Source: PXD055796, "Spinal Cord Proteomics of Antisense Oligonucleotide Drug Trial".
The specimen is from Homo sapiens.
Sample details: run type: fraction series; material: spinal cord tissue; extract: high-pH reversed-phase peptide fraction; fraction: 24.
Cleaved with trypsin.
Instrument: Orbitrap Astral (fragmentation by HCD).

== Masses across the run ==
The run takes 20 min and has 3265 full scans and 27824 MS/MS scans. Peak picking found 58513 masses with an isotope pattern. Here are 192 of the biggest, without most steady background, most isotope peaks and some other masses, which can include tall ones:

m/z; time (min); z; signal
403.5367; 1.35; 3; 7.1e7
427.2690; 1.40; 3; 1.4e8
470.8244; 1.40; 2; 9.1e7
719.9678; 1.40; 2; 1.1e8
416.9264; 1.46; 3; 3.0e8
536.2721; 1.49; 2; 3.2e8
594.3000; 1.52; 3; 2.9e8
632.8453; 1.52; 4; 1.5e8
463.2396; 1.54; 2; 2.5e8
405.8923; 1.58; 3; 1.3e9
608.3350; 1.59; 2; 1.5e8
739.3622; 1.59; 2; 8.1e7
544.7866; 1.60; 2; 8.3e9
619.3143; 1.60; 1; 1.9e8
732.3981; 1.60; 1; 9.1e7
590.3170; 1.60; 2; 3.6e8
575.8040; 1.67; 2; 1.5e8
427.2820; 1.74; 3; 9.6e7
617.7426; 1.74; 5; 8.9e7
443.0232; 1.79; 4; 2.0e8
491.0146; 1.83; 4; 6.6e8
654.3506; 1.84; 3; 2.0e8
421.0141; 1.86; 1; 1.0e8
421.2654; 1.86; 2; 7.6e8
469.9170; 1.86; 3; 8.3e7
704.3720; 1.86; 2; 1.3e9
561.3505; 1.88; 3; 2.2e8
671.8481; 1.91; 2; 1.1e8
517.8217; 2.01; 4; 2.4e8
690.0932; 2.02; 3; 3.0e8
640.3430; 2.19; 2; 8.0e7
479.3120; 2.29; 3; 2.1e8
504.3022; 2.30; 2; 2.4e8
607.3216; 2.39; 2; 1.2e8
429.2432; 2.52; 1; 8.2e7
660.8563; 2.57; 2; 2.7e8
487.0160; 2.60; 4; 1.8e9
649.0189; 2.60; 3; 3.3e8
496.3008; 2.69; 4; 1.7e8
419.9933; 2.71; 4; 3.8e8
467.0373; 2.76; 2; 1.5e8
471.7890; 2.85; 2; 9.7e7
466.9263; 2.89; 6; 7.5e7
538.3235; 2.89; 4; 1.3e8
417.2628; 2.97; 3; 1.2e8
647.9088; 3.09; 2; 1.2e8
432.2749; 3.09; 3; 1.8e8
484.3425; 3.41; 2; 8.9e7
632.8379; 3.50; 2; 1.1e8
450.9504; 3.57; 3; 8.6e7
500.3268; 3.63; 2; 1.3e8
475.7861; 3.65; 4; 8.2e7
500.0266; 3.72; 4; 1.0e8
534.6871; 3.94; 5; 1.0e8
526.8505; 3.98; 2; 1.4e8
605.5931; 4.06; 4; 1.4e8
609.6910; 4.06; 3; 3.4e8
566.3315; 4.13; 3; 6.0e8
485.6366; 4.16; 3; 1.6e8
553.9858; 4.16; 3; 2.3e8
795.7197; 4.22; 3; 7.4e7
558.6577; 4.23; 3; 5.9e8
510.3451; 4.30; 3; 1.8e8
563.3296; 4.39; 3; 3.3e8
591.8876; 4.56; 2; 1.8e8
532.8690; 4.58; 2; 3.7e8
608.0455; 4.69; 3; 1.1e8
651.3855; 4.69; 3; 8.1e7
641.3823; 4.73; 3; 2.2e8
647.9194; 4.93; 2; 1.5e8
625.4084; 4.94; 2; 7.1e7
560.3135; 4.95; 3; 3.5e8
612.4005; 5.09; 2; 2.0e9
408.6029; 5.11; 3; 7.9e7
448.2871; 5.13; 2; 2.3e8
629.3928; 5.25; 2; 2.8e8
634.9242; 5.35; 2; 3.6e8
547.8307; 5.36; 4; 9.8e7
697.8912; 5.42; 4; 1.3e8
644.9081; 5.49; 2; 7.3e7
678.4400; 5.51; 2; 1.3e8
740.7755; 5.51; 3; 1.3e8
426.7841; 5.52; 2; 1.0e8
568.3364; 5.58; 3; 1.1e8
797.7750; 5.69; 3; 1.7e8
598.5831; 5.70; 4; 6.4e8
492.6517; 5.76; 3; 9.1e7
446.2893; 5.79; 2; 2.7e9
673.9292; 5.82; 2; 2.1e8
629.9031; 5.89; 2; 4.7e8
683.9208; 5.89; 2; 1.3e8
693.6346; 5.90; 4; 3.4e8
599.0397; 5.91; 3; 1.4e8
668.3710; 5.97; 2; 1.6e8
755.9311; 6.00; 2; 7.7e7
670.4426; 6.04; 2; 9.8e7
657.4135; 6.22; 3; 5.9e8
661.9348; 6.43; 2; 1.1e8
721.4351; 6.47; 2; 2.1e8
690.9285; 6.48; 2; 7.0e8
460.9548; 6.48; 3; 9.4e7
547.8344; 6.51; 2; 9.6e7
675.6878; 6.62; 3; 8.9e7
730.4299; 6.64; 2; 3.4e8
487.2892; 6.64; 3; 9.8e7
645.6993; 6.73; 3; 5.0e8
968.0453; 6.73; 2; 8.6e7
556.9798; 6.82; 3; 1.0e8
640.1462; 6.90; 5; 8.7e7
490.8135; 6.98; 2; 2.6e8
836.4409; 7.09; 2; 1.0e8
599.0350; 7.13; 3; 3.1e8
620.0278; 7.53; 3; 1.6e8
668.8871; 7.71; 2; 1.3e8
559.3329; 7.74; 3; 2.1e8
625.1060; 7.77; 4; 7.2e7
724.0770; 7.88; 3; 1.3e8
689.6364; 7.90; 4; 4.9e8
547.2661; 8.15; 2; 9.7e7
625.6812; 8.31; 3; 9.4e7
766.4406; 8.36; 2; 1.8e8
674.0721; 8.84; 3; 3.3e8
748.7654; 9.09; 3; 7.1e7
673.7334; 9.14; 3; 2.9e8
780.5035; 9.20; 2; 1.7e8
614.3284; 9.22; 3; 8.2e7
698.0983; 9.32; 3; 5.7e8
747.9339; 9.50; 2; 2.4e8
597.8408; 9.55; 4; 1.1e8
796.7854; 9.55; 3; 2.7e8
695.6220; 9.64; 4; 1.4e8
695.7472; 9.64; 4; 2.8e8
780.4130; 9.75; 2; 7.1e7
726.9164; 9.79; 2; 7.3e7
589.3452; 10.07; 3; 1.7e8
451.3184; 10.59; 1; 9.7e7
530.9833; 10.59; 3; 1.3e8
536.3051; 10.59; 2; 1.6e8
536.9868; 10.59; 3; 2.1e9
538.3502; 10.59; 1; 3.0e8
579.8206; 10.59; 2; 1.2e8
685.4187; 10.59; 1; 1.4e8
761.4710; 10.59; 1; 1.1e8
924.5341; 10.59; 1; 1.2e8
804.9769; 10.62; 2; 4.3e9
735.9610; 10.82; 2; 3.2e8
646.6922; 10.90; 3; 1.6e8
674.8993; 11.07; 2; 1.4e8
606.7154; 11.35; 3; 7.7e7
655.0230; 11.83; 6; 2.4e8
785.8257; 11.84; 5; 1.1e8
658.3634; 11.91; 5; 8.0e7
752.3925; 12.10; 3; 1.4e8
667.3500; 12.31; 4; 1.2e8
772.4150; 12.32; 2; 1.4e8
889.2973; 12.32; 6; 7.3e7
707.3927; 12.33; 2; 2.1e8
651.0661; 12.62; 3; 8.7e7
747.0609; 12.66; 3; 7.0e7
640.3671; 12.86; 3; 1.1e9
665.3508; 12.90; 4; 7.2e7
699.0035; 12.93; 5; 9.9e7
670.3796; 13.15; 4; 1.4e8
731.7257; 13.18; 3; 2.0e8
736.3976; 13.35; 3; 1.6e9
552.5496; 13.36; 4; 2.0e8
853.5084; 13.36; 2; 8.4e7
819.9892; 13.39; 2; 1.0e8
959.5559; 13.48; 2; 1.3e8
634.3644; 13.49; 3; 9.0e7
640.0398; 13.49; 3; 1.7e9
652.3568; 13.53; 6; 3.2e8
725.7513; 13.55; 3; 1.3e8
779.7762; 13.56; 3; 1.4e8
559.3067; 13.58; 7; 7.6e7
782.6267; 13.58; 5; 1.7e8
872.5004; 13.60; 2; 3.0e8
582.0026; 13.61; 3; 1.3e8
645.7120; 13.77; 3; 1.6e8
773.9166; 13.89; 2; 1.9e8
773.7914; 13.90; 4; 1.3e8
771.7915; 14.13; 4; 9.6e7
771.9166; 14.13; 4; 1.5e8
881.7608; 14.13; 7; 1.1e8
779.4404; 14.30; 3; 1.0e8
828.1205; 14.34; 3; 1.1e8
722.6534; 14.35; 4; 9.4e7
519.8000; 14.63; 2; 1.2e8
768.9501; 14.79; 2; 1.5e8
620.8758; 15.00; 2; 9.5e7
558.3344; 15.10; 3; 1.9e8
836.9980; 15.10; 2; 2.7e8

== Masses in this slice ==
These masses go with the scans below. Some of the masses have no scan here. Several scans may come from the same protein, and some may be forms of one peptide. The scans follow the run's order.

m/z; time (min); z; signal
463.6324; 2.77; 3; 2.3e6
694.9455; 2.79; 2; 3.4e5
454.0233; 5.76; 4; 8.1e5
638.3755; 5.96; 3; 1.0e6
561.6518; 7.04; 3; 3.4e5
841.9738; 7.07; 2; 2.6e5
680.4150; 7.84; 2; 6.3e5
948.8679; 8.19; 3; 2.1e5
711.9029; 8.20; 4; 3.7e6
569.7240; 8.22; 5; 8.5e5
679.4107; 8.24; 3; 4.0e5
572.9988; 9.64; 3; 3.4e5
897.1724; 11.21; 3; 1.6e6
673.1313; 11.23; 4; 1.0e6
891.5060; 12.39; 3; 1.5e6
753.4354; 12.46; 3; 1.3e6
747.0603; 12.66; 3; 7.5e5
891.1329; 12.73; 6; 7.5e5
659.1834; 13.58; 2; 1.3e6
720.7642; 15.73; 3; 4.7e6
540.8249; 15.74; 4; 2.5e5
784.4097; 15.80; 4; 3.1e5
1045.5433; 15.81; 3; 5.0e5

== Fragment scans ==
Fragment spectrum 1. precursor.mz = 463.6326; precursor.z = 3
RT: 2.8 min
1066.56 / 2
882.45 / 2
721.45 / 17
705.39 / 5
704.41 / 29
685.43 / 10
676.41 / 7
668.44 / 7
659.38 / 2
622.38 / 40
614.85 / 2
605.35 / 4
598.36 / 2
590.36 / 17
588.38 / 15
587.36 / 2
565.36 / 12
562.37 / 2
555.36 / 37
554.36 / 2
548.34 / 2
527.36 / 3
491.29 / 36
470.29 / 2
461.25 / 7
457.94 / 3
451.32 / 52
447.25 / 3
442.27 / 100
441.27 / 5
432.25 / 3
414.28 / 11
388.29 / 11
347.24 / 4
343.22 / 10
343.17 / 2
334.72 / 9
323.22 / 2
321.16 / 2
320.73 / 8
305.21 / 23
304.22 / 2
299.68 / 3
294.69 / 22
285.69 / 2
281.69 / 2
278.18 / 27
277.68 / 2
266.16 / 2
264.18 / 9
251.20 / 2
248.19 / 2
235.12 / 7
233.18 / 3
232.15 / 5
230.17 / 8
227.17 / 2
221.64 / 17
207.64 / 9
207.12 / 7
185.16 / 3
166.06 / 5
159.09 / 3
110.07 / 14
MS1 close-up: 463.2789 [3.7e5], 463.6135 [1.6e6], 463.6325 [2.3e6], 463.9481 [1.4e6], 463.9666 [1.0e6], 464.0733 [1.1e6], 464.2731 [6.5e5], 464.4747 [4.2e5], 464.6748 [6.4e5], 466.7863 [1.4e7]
Assignment: (+304.21)-HILVGNK(+304.21) (prob. 99%)
Assignments:
110.07  imm H
221.64  b1^2
227.17  int IL
278.18  b2^2
305.21  intact tag
334.72  b3^2
414.28  a1
442.27  b1
451.32  y1
527.36  a2
548.34  y2-NH3
555.36  b2
565.36  y2
605.35  y3-NH3
622.38  y3
668.44  b3
721.45  y4

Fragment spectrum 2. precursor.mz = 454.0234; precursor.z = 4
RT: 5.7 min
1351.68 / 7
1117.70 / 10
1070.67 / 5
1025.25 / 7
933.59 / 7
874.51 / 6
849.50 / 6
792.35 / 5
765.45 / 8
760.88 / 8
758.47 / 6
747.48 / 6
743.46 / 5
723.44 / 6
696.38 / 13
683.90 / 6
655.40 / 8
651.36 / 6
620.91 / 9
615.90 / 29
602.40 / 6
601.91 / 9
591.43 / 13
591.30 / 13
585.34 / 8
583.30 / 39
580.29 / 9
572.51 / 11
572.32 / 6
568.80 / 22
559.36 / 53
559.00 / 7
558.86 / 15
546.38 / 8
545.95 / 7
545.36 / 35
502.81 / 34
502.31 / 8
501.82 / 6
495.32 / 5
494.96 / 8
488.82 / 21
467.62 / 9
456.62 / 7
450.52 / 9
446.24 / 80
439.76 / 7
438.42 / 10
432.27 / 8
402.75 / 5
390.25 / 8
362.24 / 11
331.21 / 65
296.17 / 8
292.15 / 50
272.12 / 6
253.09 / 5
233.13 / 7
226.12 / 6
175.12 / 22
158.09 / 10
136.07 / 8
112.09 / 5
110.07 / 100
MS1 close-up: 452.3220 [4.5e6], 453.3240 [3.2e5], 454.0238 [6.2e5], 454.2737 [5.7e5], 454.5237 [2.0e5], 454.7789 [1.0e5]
Assignment: (+304.21)-GLRPYLLIHDGVR (prob. 99%)
Assignments:
110.07  imm H
112.09  imm R-NH3
136.07  imm Y
158.09  y1-NH3
175.12  y1
253.09  int HD
272.12  int DGV
292.15  y5^2
331.21  y3
362.24  b1
446.24  y4
456.62  b9^3
494.96  b10^3
502.81  b6^2
559.36  b7^2
583.30  y5
615.90  b8^2
696.38  y6
874.51  b5-NH3
1117.70  b7

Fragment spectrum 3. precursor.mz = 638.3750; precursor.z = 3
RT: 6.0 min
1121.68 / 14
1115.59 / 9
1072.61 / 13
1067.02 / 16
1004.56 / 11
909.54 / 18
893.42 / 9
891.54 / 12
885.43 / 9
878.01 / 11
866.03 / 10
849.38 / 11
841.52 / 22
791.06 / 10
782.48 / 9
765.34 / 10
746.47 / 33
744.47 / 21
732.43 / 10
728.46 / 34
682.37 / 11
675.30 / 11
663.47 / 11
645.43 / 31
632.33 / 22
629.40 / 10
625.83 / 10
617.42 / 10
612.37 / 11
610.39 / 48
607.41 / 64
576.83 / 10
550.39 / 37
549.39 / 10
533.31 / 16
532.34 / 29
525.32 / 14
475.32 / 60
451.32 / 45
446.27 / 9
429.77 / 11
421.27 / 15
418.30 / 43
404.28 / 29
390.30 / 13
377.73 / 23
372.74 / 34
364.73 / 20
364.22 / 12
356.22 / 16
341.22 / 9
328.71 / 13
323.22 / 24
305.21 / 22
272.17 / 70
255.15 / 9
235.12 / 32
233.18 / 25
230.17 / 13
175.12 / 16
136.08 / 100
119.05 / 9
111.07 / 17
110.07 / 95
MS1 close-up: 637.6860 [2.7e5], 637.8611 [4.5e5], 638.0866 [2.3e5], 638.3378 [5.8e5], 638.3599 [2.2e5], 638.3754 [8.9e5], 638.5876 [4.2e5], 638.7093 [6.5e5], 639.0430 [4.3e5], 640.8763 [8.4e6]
Assignment: (+304.21)-VQLTYYPHGVK(+304.21) (prob. 99%)
Assignments:
110.07  imm H
136.08  imm Y
235.12  int PH
305.21  intact tag
364.22  y4-NH3^2
372.74  y4^2
404.28  b1
421.27  y5^2
451.32  y1
532.34  b2
550.39  y2
607.41  y3
617.42  a3
645.43  b3
682.37  b9^2
728.46  b4-H2O
744.47  y4
746.47  b4
841.52  y5
891.54  b5-H2O
909.54  b5
1072.61  b6

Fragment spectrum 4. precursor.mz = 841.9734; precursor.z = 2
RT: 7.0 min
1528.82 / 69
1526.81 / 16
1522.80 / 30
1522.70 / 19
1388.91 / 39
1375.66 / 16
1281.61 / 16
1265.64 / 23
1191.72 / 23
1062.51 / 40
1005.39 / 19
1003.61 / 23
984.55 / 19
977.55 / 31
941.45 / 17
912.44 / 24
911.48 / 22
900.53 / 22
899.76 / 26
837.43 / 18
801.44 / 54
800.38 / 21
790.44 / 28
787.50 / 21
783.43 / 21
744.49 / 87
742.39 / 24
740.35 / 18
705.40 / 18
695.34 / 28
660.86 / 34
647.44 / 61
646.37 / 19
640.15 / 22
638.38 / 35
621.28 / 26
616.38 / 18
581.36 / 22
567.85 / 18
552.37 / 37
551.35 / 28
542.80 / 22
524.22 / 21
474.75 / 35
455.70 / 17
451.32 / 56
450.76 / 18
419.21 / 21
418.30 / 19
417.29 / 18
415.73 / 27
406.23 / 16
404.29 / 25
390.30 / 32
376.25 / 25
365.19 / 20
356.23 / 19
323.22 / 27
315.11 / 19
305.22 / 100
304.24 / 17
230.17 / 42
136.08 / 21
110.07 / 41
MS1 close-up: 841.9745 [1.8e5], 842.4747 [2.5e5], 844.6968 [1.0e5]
Assignment: (+304.21)-IYGYVC(+57.02)ATK(+304.21) (prob. 99%)
Assignments:
136.08  imm Y
305.22  intact tag
390.30  a1
418.30  b1
451.32  y1
542.80  y7-H2O^2
552.37  y2
581.36  b2
638.38  b3
783.43  y4
801.44  b4
900.53  b5
1265.64  y8

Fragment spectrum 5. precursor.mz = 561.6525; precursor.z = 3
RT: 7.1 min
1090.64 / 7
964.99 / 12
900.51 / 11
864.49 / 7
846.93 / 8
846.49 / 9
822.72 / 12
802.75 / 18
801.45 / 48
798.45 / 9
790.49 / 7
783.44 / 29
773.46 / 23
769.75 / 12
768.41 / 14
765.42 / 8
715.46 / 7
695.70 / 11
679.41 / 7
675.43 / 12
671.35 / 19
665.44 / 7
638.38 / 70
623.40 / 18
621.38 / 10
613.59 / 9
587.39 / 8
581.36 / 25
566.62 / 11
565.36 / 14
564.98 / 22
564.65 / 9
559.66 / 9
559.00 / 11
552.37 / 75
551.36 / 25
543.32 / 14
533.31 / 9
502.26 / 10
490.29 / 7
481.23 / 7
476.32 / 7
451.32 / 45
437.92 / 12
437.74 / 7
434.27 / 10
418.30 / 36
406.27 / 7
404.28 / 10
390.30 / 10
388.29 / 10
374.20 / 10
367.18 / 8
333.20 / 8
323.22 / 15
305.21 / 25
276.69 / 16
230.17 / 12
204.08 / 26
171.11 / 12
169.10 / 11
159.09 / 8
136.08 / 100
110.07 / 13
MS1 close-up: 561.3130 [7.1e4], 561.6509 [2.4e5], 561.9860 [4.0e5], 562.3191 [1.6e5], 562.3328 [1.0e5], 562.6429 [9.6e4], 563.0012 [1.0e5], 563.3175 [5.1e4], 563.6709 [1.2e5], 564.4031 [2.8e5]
Same neutral mass as scan 4, at another charge and at about the same time. Recurring here: that scan's b1, b2, b3, b4, b5, y1, y2 and y4.
Assignment: (+304.21)-IYGYVC(+57.02)ATK(+304.21) (prob. 99%)
Assignments:
136.08  imm Y
276.69  y2^2
305.21  intact tag
390.30  a1
418.30  b1
451.32  y1
552.37  y2
581.36  b2
623.40  y3
638.38  b3
765.42  y4-H2O
783.44  y4
801.45  b4
864.49  y5-H2O
900.51  b5

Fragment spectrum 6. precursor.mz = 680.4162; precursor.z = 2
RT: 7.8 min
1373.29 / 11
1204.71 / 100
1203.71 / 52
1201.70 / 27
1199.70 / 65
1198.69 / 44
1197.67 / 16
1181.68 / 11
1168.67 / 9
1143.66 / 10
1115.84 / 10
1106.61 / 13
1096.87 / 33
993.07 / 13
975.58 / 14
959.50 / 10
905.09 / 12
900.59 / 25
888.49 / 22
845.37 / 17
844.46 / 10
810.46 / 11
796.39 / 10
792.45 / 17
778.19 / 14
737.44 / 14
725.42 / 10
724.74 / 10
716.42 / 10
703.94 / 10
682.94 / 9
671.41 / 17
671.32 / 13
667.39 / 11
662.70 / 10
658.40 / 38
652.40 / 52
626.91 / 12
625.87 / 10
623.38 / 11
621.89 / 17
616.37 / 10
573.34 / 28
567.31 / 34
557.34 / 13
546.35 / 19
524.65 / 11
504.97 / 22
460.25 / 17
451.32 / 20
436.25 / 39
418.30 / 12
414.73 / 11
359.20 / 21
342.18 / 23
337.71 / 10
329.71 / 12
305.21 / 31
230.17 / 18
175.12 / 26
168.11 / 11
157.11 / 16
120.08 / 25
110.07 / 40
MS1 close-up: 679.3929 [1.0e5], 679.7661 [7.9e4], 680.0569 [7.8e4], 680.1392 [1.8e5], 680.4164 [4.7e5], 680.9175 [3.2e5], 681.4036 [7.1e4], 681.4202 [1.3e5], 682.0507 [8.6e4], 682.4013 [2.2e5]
Assignment: (+304.21)-LQQLLTPSR (prob. 99%)
Assignments:
157.11  y1-H2O
175.12  y1
305.21  intact tag
342.18  y3-NH3
359.20  y3
418.30  b1
460.25  y4
546.35  b2
573.34  y5
671.41  precursor-H2O^2
900.59  b5
1168.67  b8-NH3

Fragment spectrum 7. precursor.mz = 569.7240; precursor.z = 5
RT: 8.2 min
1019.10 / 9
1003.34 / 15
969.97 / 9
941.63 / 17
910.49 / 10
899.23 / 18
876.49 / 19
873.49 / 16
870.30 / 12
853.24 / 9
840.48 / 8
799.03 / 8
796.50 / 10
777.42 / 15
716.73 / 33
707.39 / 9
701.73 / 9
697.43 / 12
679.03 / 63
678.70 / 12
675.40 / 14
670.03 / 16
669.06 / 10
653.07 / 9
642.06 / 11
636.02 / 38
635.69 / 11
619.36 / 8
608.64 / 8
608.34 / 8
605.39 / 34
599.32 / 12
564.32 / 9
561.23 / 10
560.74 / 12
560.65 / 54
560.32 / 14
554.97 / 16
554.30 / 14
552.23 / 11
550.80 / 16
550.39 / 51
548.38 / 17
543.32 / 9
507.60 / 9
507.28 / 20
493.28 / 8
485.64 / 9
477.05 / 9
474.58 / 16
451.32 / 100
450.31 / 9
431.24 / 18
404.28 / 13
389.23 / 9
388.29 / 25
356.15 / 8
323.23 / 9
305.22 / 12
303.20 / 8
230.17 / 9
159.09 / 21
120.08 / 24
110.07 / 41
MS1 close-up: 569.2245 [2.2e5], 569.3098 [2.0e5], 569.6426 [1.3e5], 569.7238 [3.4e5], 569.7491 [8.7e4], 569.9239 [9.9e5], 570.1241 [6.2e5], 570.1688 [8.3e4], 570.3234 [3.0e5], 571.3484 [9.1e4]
Assignment: (+304.21)-VC(+57.02)VNVHSFK(+304.21)PEELM(+15.99)VK(+304.21) (prob. 99%)
Assignments:
110.07  imm H
120.08  imm F
356.15  int PEE
404.28  b1
451.32  y1
507.28  b6^2
550.39  y2
550.80  b7^2
560.65  b9^3
564.32  b2
636.02  b11^3
679.03  b12^3
697.43  y3
716.73  b13^3
777.42  b4
840.48  b9^2
876.49  b5

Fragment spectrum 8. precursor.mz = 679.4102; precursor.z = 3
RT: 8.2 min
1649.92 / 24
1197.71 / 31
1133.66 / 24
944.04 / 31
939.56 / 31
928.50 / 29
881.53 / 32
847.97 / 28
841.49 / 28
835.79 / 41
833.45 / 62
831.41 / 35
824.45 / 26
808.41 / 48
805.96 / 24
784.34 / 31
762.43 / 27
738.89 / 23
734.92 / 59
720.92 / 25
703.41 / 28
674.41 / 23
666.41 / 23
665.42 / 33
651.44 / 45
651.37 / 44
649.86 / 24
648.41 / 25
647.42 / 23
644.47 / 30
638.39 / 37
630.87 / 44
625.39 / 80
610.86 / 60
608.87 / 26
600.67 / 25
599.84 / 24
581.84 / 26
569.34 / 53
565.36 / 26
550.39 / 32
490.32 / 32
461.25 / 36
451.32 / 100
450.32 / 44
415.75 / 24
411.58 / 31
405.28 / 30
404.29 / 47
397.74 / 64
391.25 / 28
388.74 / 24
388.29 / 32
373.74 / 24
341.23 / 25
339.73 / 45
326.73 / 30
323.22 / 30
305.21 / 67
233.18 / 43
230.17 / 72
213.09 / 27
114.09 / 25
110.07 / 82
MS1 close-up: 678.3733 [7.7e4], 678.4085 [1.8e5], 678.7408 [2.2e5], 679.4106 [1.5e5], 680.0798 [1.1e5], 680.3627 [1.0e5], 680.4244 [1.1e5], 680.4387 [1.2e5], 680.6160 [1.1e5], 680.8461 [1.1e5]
Assignment: no confident match

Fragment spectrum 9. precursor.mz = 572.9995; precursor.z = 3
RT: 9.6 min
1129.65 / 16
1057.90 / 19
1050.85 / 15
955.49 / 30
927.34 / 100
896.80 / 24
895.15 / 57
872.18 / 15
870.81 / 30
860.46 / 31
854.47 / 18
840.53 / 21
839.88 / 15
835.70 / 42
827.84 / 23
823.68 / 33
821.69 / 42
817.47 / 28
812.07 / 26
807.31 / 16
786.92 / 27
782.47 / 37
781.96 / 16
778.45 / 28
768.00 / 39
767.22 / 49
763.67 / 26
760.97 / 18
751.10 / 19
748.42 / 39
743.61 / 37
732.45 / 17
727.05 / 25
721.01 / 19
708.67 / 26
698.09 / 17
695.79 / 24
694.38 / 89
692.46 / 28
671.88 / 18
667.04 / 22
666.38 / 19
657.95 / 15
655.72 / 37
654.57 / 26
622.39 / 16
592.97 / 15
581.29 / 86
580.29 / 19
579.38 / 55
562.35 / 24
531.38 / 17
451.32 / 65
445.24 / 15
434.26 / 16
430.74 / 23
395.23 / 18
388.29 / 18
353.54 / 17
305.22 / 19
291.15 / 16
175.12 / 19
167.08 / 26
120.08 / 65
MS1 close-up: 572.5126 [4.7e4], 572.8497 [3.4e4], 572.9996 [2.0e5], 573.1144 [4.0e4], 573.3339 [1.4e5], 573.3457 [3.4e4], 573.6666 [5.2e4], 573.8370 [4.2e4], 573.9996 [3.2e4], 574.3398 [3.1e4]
Assignment: (+304.21)-EM(+15.99)LPSFLQK(+304.21) (prob. 75%); none of these (prob. 25%)
Assignments:
120.08  imm F
434.26  b1
445.24  int LPSF
451.32  y1
562.35  y2-NH3
579.38  y2
581.29  b2
666.38  a3
692.46  y3
694.38  b3
860.46  b5-H2O

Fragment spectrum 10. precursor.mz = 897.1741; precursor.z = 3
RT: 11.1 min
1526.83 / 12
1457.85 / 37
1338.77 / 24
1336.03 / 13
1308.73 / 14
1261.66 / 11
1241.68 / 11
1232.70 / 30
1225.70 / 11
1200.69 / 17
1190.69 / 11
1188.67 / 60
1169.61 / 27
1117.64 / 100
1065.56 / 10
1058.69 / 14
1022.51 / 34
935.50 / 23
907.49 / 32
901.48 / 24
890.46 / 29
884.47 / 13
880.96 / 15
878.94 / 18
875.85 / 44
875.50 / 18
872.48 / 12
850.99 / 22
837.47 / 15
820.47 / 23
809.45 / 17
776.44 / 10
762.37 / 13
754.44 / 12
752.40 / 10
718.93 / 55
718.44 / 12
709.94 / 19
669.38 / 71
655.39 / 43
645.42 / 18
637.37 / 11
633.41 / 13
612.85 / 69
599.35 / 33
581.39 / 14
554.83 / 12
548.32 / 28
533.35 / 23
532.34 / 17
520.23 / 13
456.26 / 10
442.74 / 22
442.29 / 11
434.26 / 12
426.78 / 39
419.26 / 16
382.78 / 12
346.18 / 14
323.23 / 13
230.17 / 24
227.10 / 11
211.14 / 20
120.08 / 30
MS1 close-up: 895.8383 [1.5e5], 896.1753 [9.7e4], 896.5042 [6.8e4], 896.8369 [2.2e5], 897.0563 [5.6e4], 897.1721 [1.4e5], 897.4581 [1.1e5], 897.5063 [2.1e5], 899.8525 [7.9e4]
Assignment: (+304.21)-K(+304.21)DEWGLVAPISPGPLTPM(+15.99)R with an M+1 precursor (prob. 25%); (+304.21)-K(+304.21)DEWGLVAPISP(+15.99)GPLTPMR with an M+1 precursor (prob. 10%); none of these (prob. 65%)
Same sequence; the site is what is uncertain.
Assignments under the best match:
426.78  b2^2
442.74  y8^2
456.26  y4-CH4SO
612.85  b5^2
669.38  b6^2
718.93  b7^2
754.44  b8^2
820.47  y8-CH4SO
850.99  b10-NH3^2
884.47  y8
1117.64  y11-CH4SO
1188.67  y12-CH4SO
1457.85  y15-CH4SO

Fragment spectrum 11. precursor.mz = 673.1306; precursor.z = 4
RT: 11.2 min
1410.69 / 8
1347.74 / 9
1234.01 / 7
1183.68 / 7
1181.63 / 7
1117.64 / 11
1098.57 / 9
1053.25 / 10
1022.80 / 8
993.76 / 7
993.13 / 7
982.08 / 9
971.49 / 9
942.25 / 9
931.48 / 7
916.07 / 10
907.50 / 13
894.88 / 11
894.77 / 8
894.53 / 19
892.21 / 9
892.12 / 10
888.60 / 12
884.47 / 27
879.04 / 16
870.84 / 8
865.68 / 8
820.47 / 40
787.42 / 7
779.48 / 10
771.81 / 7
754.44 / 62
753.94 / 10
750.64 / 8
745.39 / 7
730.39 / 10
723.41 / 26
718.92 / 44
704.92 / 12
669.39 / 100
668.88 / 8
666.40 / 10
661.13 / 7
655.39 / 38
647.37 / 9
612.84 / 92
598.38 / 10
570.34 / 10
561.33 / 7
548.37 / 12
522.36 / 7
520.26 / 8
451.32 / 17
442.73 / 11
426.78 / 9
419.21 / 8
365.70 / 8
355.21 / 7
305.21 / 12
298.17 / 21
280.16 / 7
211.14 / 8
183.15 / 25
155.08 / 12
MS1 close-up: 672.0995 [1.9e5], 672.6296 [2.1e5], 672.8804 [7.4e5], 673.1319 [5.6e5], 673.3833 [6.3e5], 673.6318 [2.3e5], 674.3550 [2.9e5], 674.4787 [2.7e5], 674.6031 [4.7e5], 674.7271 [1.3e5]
Assignment: (+304.21)-K(+304.21)DEWGLVAPISPGPLTPM(+15.99)R with an M+1 precursor (prob. 95%)
Assignments:
155.08  int PG
183.15  int PI-CO
211.14  int PI
280.16  int PIS-H2O
298.17  int PIS
305.21  intact tag
365.70  y6^2
419.21  y3
442.73  y8^2
520.26  y4
612.84  b5^2
666.40  y6-CH4SO
669.39  b6^2
718.92  b7^2
723.41  y7-CH4SO
730.39  y6
754.44  b8^2
787.42  y7
820.47  y8-CH4SO
884.47  y8
907.50  y9-CH4SO
971.49  y9
1181.63  y11

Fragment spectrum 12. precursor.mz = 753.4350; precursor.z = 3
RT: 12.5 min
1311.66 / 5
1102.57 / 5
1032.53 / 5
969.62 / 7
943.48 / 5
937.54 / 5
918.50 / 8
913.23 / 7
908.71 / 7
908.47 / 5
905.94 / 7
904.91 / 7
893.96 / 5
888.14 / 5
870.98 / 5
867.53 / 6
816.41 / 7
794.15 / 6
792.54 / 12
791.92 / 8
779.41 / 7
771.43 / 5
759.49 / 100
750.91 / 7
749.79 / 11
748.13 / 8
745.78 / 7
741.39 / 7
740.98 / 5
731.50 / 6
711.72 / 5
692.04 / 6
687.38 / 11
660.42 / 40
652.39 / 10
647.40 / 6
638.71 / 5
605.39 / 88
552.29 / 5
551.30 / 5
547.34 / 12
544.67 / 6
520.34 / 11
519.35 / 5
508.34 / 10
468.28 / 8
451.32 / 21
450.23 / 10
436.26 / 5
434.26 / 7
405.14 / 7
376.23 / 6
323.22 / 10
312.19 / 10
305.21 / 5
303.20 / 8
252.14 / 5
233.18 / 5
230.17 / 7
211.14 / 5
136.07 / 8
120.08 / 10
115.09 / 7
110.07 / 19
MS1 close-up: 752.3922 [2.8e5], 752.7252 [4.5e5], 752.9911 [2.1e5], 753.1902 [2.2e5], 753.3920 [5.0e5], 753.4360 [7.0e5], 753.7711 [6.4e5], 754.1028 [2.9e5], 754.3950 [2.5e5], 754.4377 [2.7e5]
Assignment: (+304.21)-ELLVPLTSSM(+15.99)YVPGK(+304.21) (prob. 99%)
Assignments:
136.07  imm Y
211.14  int PL
303.20  y3^2
305.21  intact tag
312.19  int PLT
434.26  b1
451.32  y1
508.34  y2
519.35  a2
547.34  b2
551.30  y7^2
605.39  y3
660.42  b3
731.50  a4
759.49  b4
867.53  y5
969.62  b6

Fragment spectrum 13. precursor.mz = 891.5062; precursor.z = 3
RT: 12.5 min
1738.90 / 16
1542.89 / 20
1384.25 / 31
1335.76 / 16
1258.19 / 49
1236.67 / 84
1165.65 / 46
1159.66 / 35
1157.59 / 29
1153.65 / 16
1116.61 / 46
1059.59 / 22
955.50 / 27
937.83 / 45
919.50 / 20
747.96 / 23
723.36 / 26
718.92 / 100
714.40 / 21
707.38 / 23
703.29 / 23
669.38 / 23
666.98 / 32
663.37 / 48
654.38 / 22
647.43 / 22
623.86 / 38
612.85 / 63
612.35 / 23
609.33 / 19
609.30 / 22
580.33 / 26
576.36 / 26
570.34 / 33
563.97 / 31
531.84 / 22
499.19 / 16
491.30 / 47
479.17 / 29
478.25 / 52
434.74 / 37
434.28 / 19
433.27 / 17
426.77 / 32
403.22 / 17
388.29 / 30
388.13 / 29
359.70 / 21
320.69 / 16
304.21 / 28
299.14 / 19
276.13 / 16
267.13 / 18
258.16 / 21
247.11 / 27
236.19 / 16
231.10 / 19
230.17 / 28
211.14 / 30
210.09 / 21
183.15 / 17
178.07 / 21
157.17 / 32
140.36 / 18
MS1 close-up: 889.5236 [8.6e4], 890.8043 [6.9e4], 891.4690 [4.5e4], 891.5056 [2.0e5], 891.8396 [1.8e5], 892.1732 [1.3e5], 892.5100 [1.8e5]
Assignment: (+304.21)-K(+304.21)DEWGLVAPISPGPLTPMR (prob. 99%)
Assignments:
403.22  y3
426.77  b2^2
434.74  y8^2
478.25  y9^2
491.30  b3^2
612.85  b5^2
669.38  b6^2
714.40  y6
718.92  b7^2
955.50  y9
1165.65  y11
1236.67  y12
1335.76  y13

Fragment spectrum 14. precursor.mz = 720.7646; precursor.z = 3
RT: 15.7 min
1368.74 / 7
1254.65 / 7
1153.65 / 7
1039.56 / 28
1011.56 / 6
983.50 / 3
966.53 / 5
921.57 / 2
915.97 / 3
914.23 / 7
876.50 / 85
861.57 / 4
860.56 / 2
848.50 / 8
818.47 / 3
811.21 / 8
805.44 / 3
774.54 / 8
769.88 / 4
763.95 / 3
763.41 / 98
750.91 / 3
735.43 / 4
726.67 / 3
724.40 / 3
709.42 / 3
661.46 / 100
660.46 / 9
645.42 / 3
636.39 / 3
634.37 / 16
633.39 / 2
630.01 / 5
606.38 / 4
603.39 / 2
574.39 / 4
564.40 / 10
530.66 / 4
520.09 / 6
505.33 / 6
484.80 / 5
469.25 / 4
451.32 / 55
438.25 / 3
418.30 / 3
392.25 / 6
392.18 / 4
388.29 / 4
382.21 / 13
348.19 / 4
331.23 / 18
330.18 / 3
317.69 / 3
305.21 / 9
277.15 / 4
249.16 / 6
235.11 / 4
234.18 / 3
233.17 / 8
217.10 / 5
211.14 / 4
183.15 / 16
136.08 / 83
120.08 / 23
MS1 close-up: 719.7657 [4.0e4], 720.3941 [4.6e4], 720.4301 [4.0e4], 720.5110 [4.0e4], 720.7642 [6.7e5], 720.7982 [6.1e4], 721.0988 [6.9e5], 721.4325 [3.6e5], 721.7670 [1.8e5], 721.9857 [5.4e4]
Assignment: (+304.21)-SLEEIYLFSLPIK(+304.21) (prob. 99%)
Assignments:
120.08  imm F
136.08  imm Y
183.15  int LP-CO
211.14  int LP
217.10  int FS-H2O
235.11  int FS
249.16  int IY-CO
277.15  int IY
305.21  intact tag
330.18  int LFS-H2O
331.23  y3^2
348.19  int LFS
392.25  b1
451.32  y1
505.33  b2
564.40  y2
606.38  a3
634.37  b3
661.46  y3
763.41  b4
763.95  y10^2
774.54  y4
848.50  a5
861.57  y5
876.50  b5
1011.56  a6
1039.56  b6
1368.74  b9-H2O

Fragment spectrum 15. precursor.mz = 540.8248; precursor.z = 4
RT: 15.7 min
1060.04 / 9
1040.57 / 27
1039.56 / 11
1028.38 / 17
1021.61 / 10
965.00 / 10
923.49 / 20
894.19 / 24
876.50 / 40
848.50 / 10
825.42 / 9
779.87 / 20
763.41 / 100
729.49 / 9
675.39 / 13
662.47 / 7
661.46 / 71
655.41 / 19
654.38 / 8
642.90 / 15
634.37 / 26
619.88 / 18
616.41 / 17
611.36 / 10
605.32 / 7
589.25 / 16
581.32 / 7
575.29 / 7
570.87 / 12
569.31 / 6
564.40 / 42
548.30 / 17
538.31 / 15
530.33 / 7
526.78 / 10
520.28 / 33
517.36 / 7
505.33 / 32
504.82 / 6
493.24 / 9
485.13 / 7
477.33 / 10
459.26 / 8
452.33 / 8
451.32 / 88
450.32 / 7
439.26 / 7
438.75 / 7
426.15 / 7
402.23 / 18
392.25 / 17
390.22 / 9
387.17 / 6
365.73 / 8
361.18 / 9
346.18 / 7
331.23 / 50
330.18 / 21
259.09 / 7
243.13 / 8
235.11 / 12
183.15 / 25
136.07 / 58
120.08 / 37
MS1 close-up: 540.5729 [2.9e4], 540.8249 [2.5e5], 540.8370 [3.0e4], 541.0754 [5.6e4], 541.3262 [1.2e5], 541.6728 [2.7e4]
Same neutral mass as scan 14, at another charge and at about the same time. Recurring here: that scan's b3, b4, b5, b6, y1, y2, y3 and y3^2.
Assignment: (+304.21)-SLEEIYLFSLPIK(+304.21) (prob. 99%)
Assignments:
120.08  imm F
136.07  imm Y
235.11  int FS
243.13  int LE
259.09  int EE
331.23  y3^2
392.25  b1
451.32  y1
477.33  a2
504.82  y6^2
505.33  b2
564.40  y2
634.37  b3
642.90  y8^2
661.46  y3
763.41  b4
848.50  a5
876.50  b5
1039.56  b6

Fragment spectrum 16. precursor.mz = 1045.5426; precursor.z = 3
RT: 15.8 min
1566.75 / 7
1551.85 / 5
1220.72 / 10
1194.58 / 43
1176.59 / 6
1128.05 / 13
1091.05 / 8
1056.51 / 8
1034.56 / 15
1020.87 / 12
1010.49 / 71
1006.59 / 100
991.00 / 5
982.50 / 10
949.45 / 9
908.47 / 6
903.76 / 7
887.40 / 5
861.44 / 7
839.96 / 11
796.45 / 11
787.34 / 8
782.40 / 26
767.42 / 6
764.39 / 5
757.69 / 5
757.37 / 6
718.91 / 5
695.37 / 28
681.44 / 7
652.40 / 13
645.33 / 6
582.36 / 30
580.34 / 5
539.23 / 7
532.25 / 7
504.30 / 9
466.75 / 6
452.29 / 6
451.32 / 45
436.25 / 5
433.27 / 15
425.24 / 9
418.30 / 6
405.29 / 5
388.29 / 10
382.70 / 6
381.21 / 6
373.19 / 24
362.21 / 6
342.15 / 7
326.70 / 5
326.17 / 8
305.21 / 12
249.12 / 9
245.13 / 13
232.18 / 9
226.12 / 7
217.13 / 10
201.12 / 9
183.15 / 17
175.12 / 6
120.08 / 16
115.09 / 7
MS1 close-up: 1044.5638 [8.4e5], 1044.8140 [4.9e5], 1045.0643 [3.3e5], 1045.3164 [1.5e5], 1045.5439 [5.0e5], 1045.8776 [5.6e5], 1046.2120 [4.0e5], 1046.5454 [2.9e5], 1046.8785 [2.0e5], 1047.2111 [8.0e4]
Assignment: (+304.21)-QFDSPMPSPFQGGSFTLPLDVMK(+304.21) (prob. 99%)
Assignments:
120.08  imm F
217.13  int PF-CO
245.13  int PF
249.12  int FT
305.21  intact tag
326.17  int PLD
373.19  int PFQ
425.24  int PLDV
433.27  b1
451.32  y1
580.34  b2
582.36  y2
681.44  y3
695.37  b3
718.91  y10-H2O^2
764.39  b4-H2O
782.40  b4
796.45  y4
839.96  y13-H2O^2
861.44  b5-H2O
982.50  a6
1006.59  y6
1010.49  b6
1176.59  b8-H2O
1194.58  b8
1220.72  y8
1551.85  y12-NH3
1566.75  b11

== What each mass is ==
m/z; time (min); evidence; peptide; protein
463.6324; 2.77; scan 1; (+304.21)-HILVGNK(+304.21); OSBPL1A
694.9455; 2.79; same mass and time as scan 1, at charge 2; (+304.21)-HILVGNK(+304.21); OSBPL1A
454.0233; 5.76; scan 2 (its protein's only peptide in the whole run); (+304.21)-GLRPYLLIHDGVR; LHPP (rests on one peptide)
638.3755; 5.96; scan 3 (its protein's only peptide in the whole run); (+304.21)-VQLTYYPHGVK(+304.21); PPIP5K1 (rests on one peptide)
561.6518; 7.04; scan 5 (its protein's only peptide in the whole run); (+304.21)-IYGYVC(+57.02)ATK(+304.21); CYLD (rests on one peptide)
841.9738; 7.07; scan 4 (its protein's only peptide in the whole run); (+304.21)-IYGYVC(+57.02)ATK(+304.21); CYLD (rests on one peptide)
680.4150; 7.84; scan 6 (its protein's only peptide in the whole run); (+304.21)-LQQLLTPSR; DENND4B (rests on one peptide)
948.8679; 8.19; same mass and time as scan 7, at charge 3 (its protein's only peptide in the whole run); (+304.21)-VC(+57.02)VNVHSFK(+304.21)PEELM(+15.99)VK(+304.21); HSPB8 (rests on one peptide)
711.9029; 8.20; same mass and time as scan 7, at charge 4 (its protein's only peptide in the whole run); (+304.21)-VC(+57.02)VNVHSFK(+304.21)PEELM(+15.99)VK(+304.21); HSPB8 (rests on one peptide)
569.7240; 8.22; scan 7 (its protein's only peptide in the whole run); (+304.21)-VC(+57.02)VNVHSFK(+304.21)PEELM(+15.99)VK(+304.21); HSPB8 (rests on one peptide)
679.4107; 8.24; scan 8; unassigned; -
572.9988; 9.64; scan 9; (+304.21)-EM(+15.99)LPSFLQK(+304.21) (uncertain); OSBPL1A, if the peptide is right
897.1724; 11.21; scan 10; (+304.21)-K(+304.21)DEWGLVAPISPGPLTPM(+15.99)R with an M+1 precursor (only a guess); MAP2, if the peptide is right
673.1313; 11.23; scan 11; (+304.21)-K(+304.21)DEWGLVAPISPGPLTPM(+15.99)R with an M+1 precursor; MAP2
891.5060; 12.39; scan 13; (+304.21)-K(+304.21)DEWGLVAPISPGPLTPMR; MAP2
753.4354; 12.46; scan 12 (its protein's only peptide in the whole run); (+304.21)-ELLVPLTSSM(+15.99)YVPGK(+304.21); PFDN5 (rests on one peptide)
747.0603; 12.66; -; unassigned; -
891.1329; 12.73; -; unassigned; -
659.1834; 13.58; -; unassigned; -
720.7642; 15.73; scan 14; (+304.21)-SLEEIYLFSLPIK(+304.21); RPS2
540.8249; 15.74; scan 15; (+304.21)-SLEEIYLFSLPIK(+304.21); RPS2
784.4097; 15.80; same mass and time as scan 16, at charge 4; (+304.21)-QFDSPMPSPFQGGSFTLPLDVMK(+304.21); MAP2
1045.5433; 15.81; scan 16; (+304.21)-QFDSPMPSPFQGGSFTLPLDVMK(+304.21); MAP2

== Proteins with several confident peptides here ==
- Scans 11, 13 and 16: 2 peptides of Microtubule-associated protein 2 (MAP2, P11137). These scans cover residues 275-293 and 308-330 of its 1827 residues. Scan 10 may belong here too.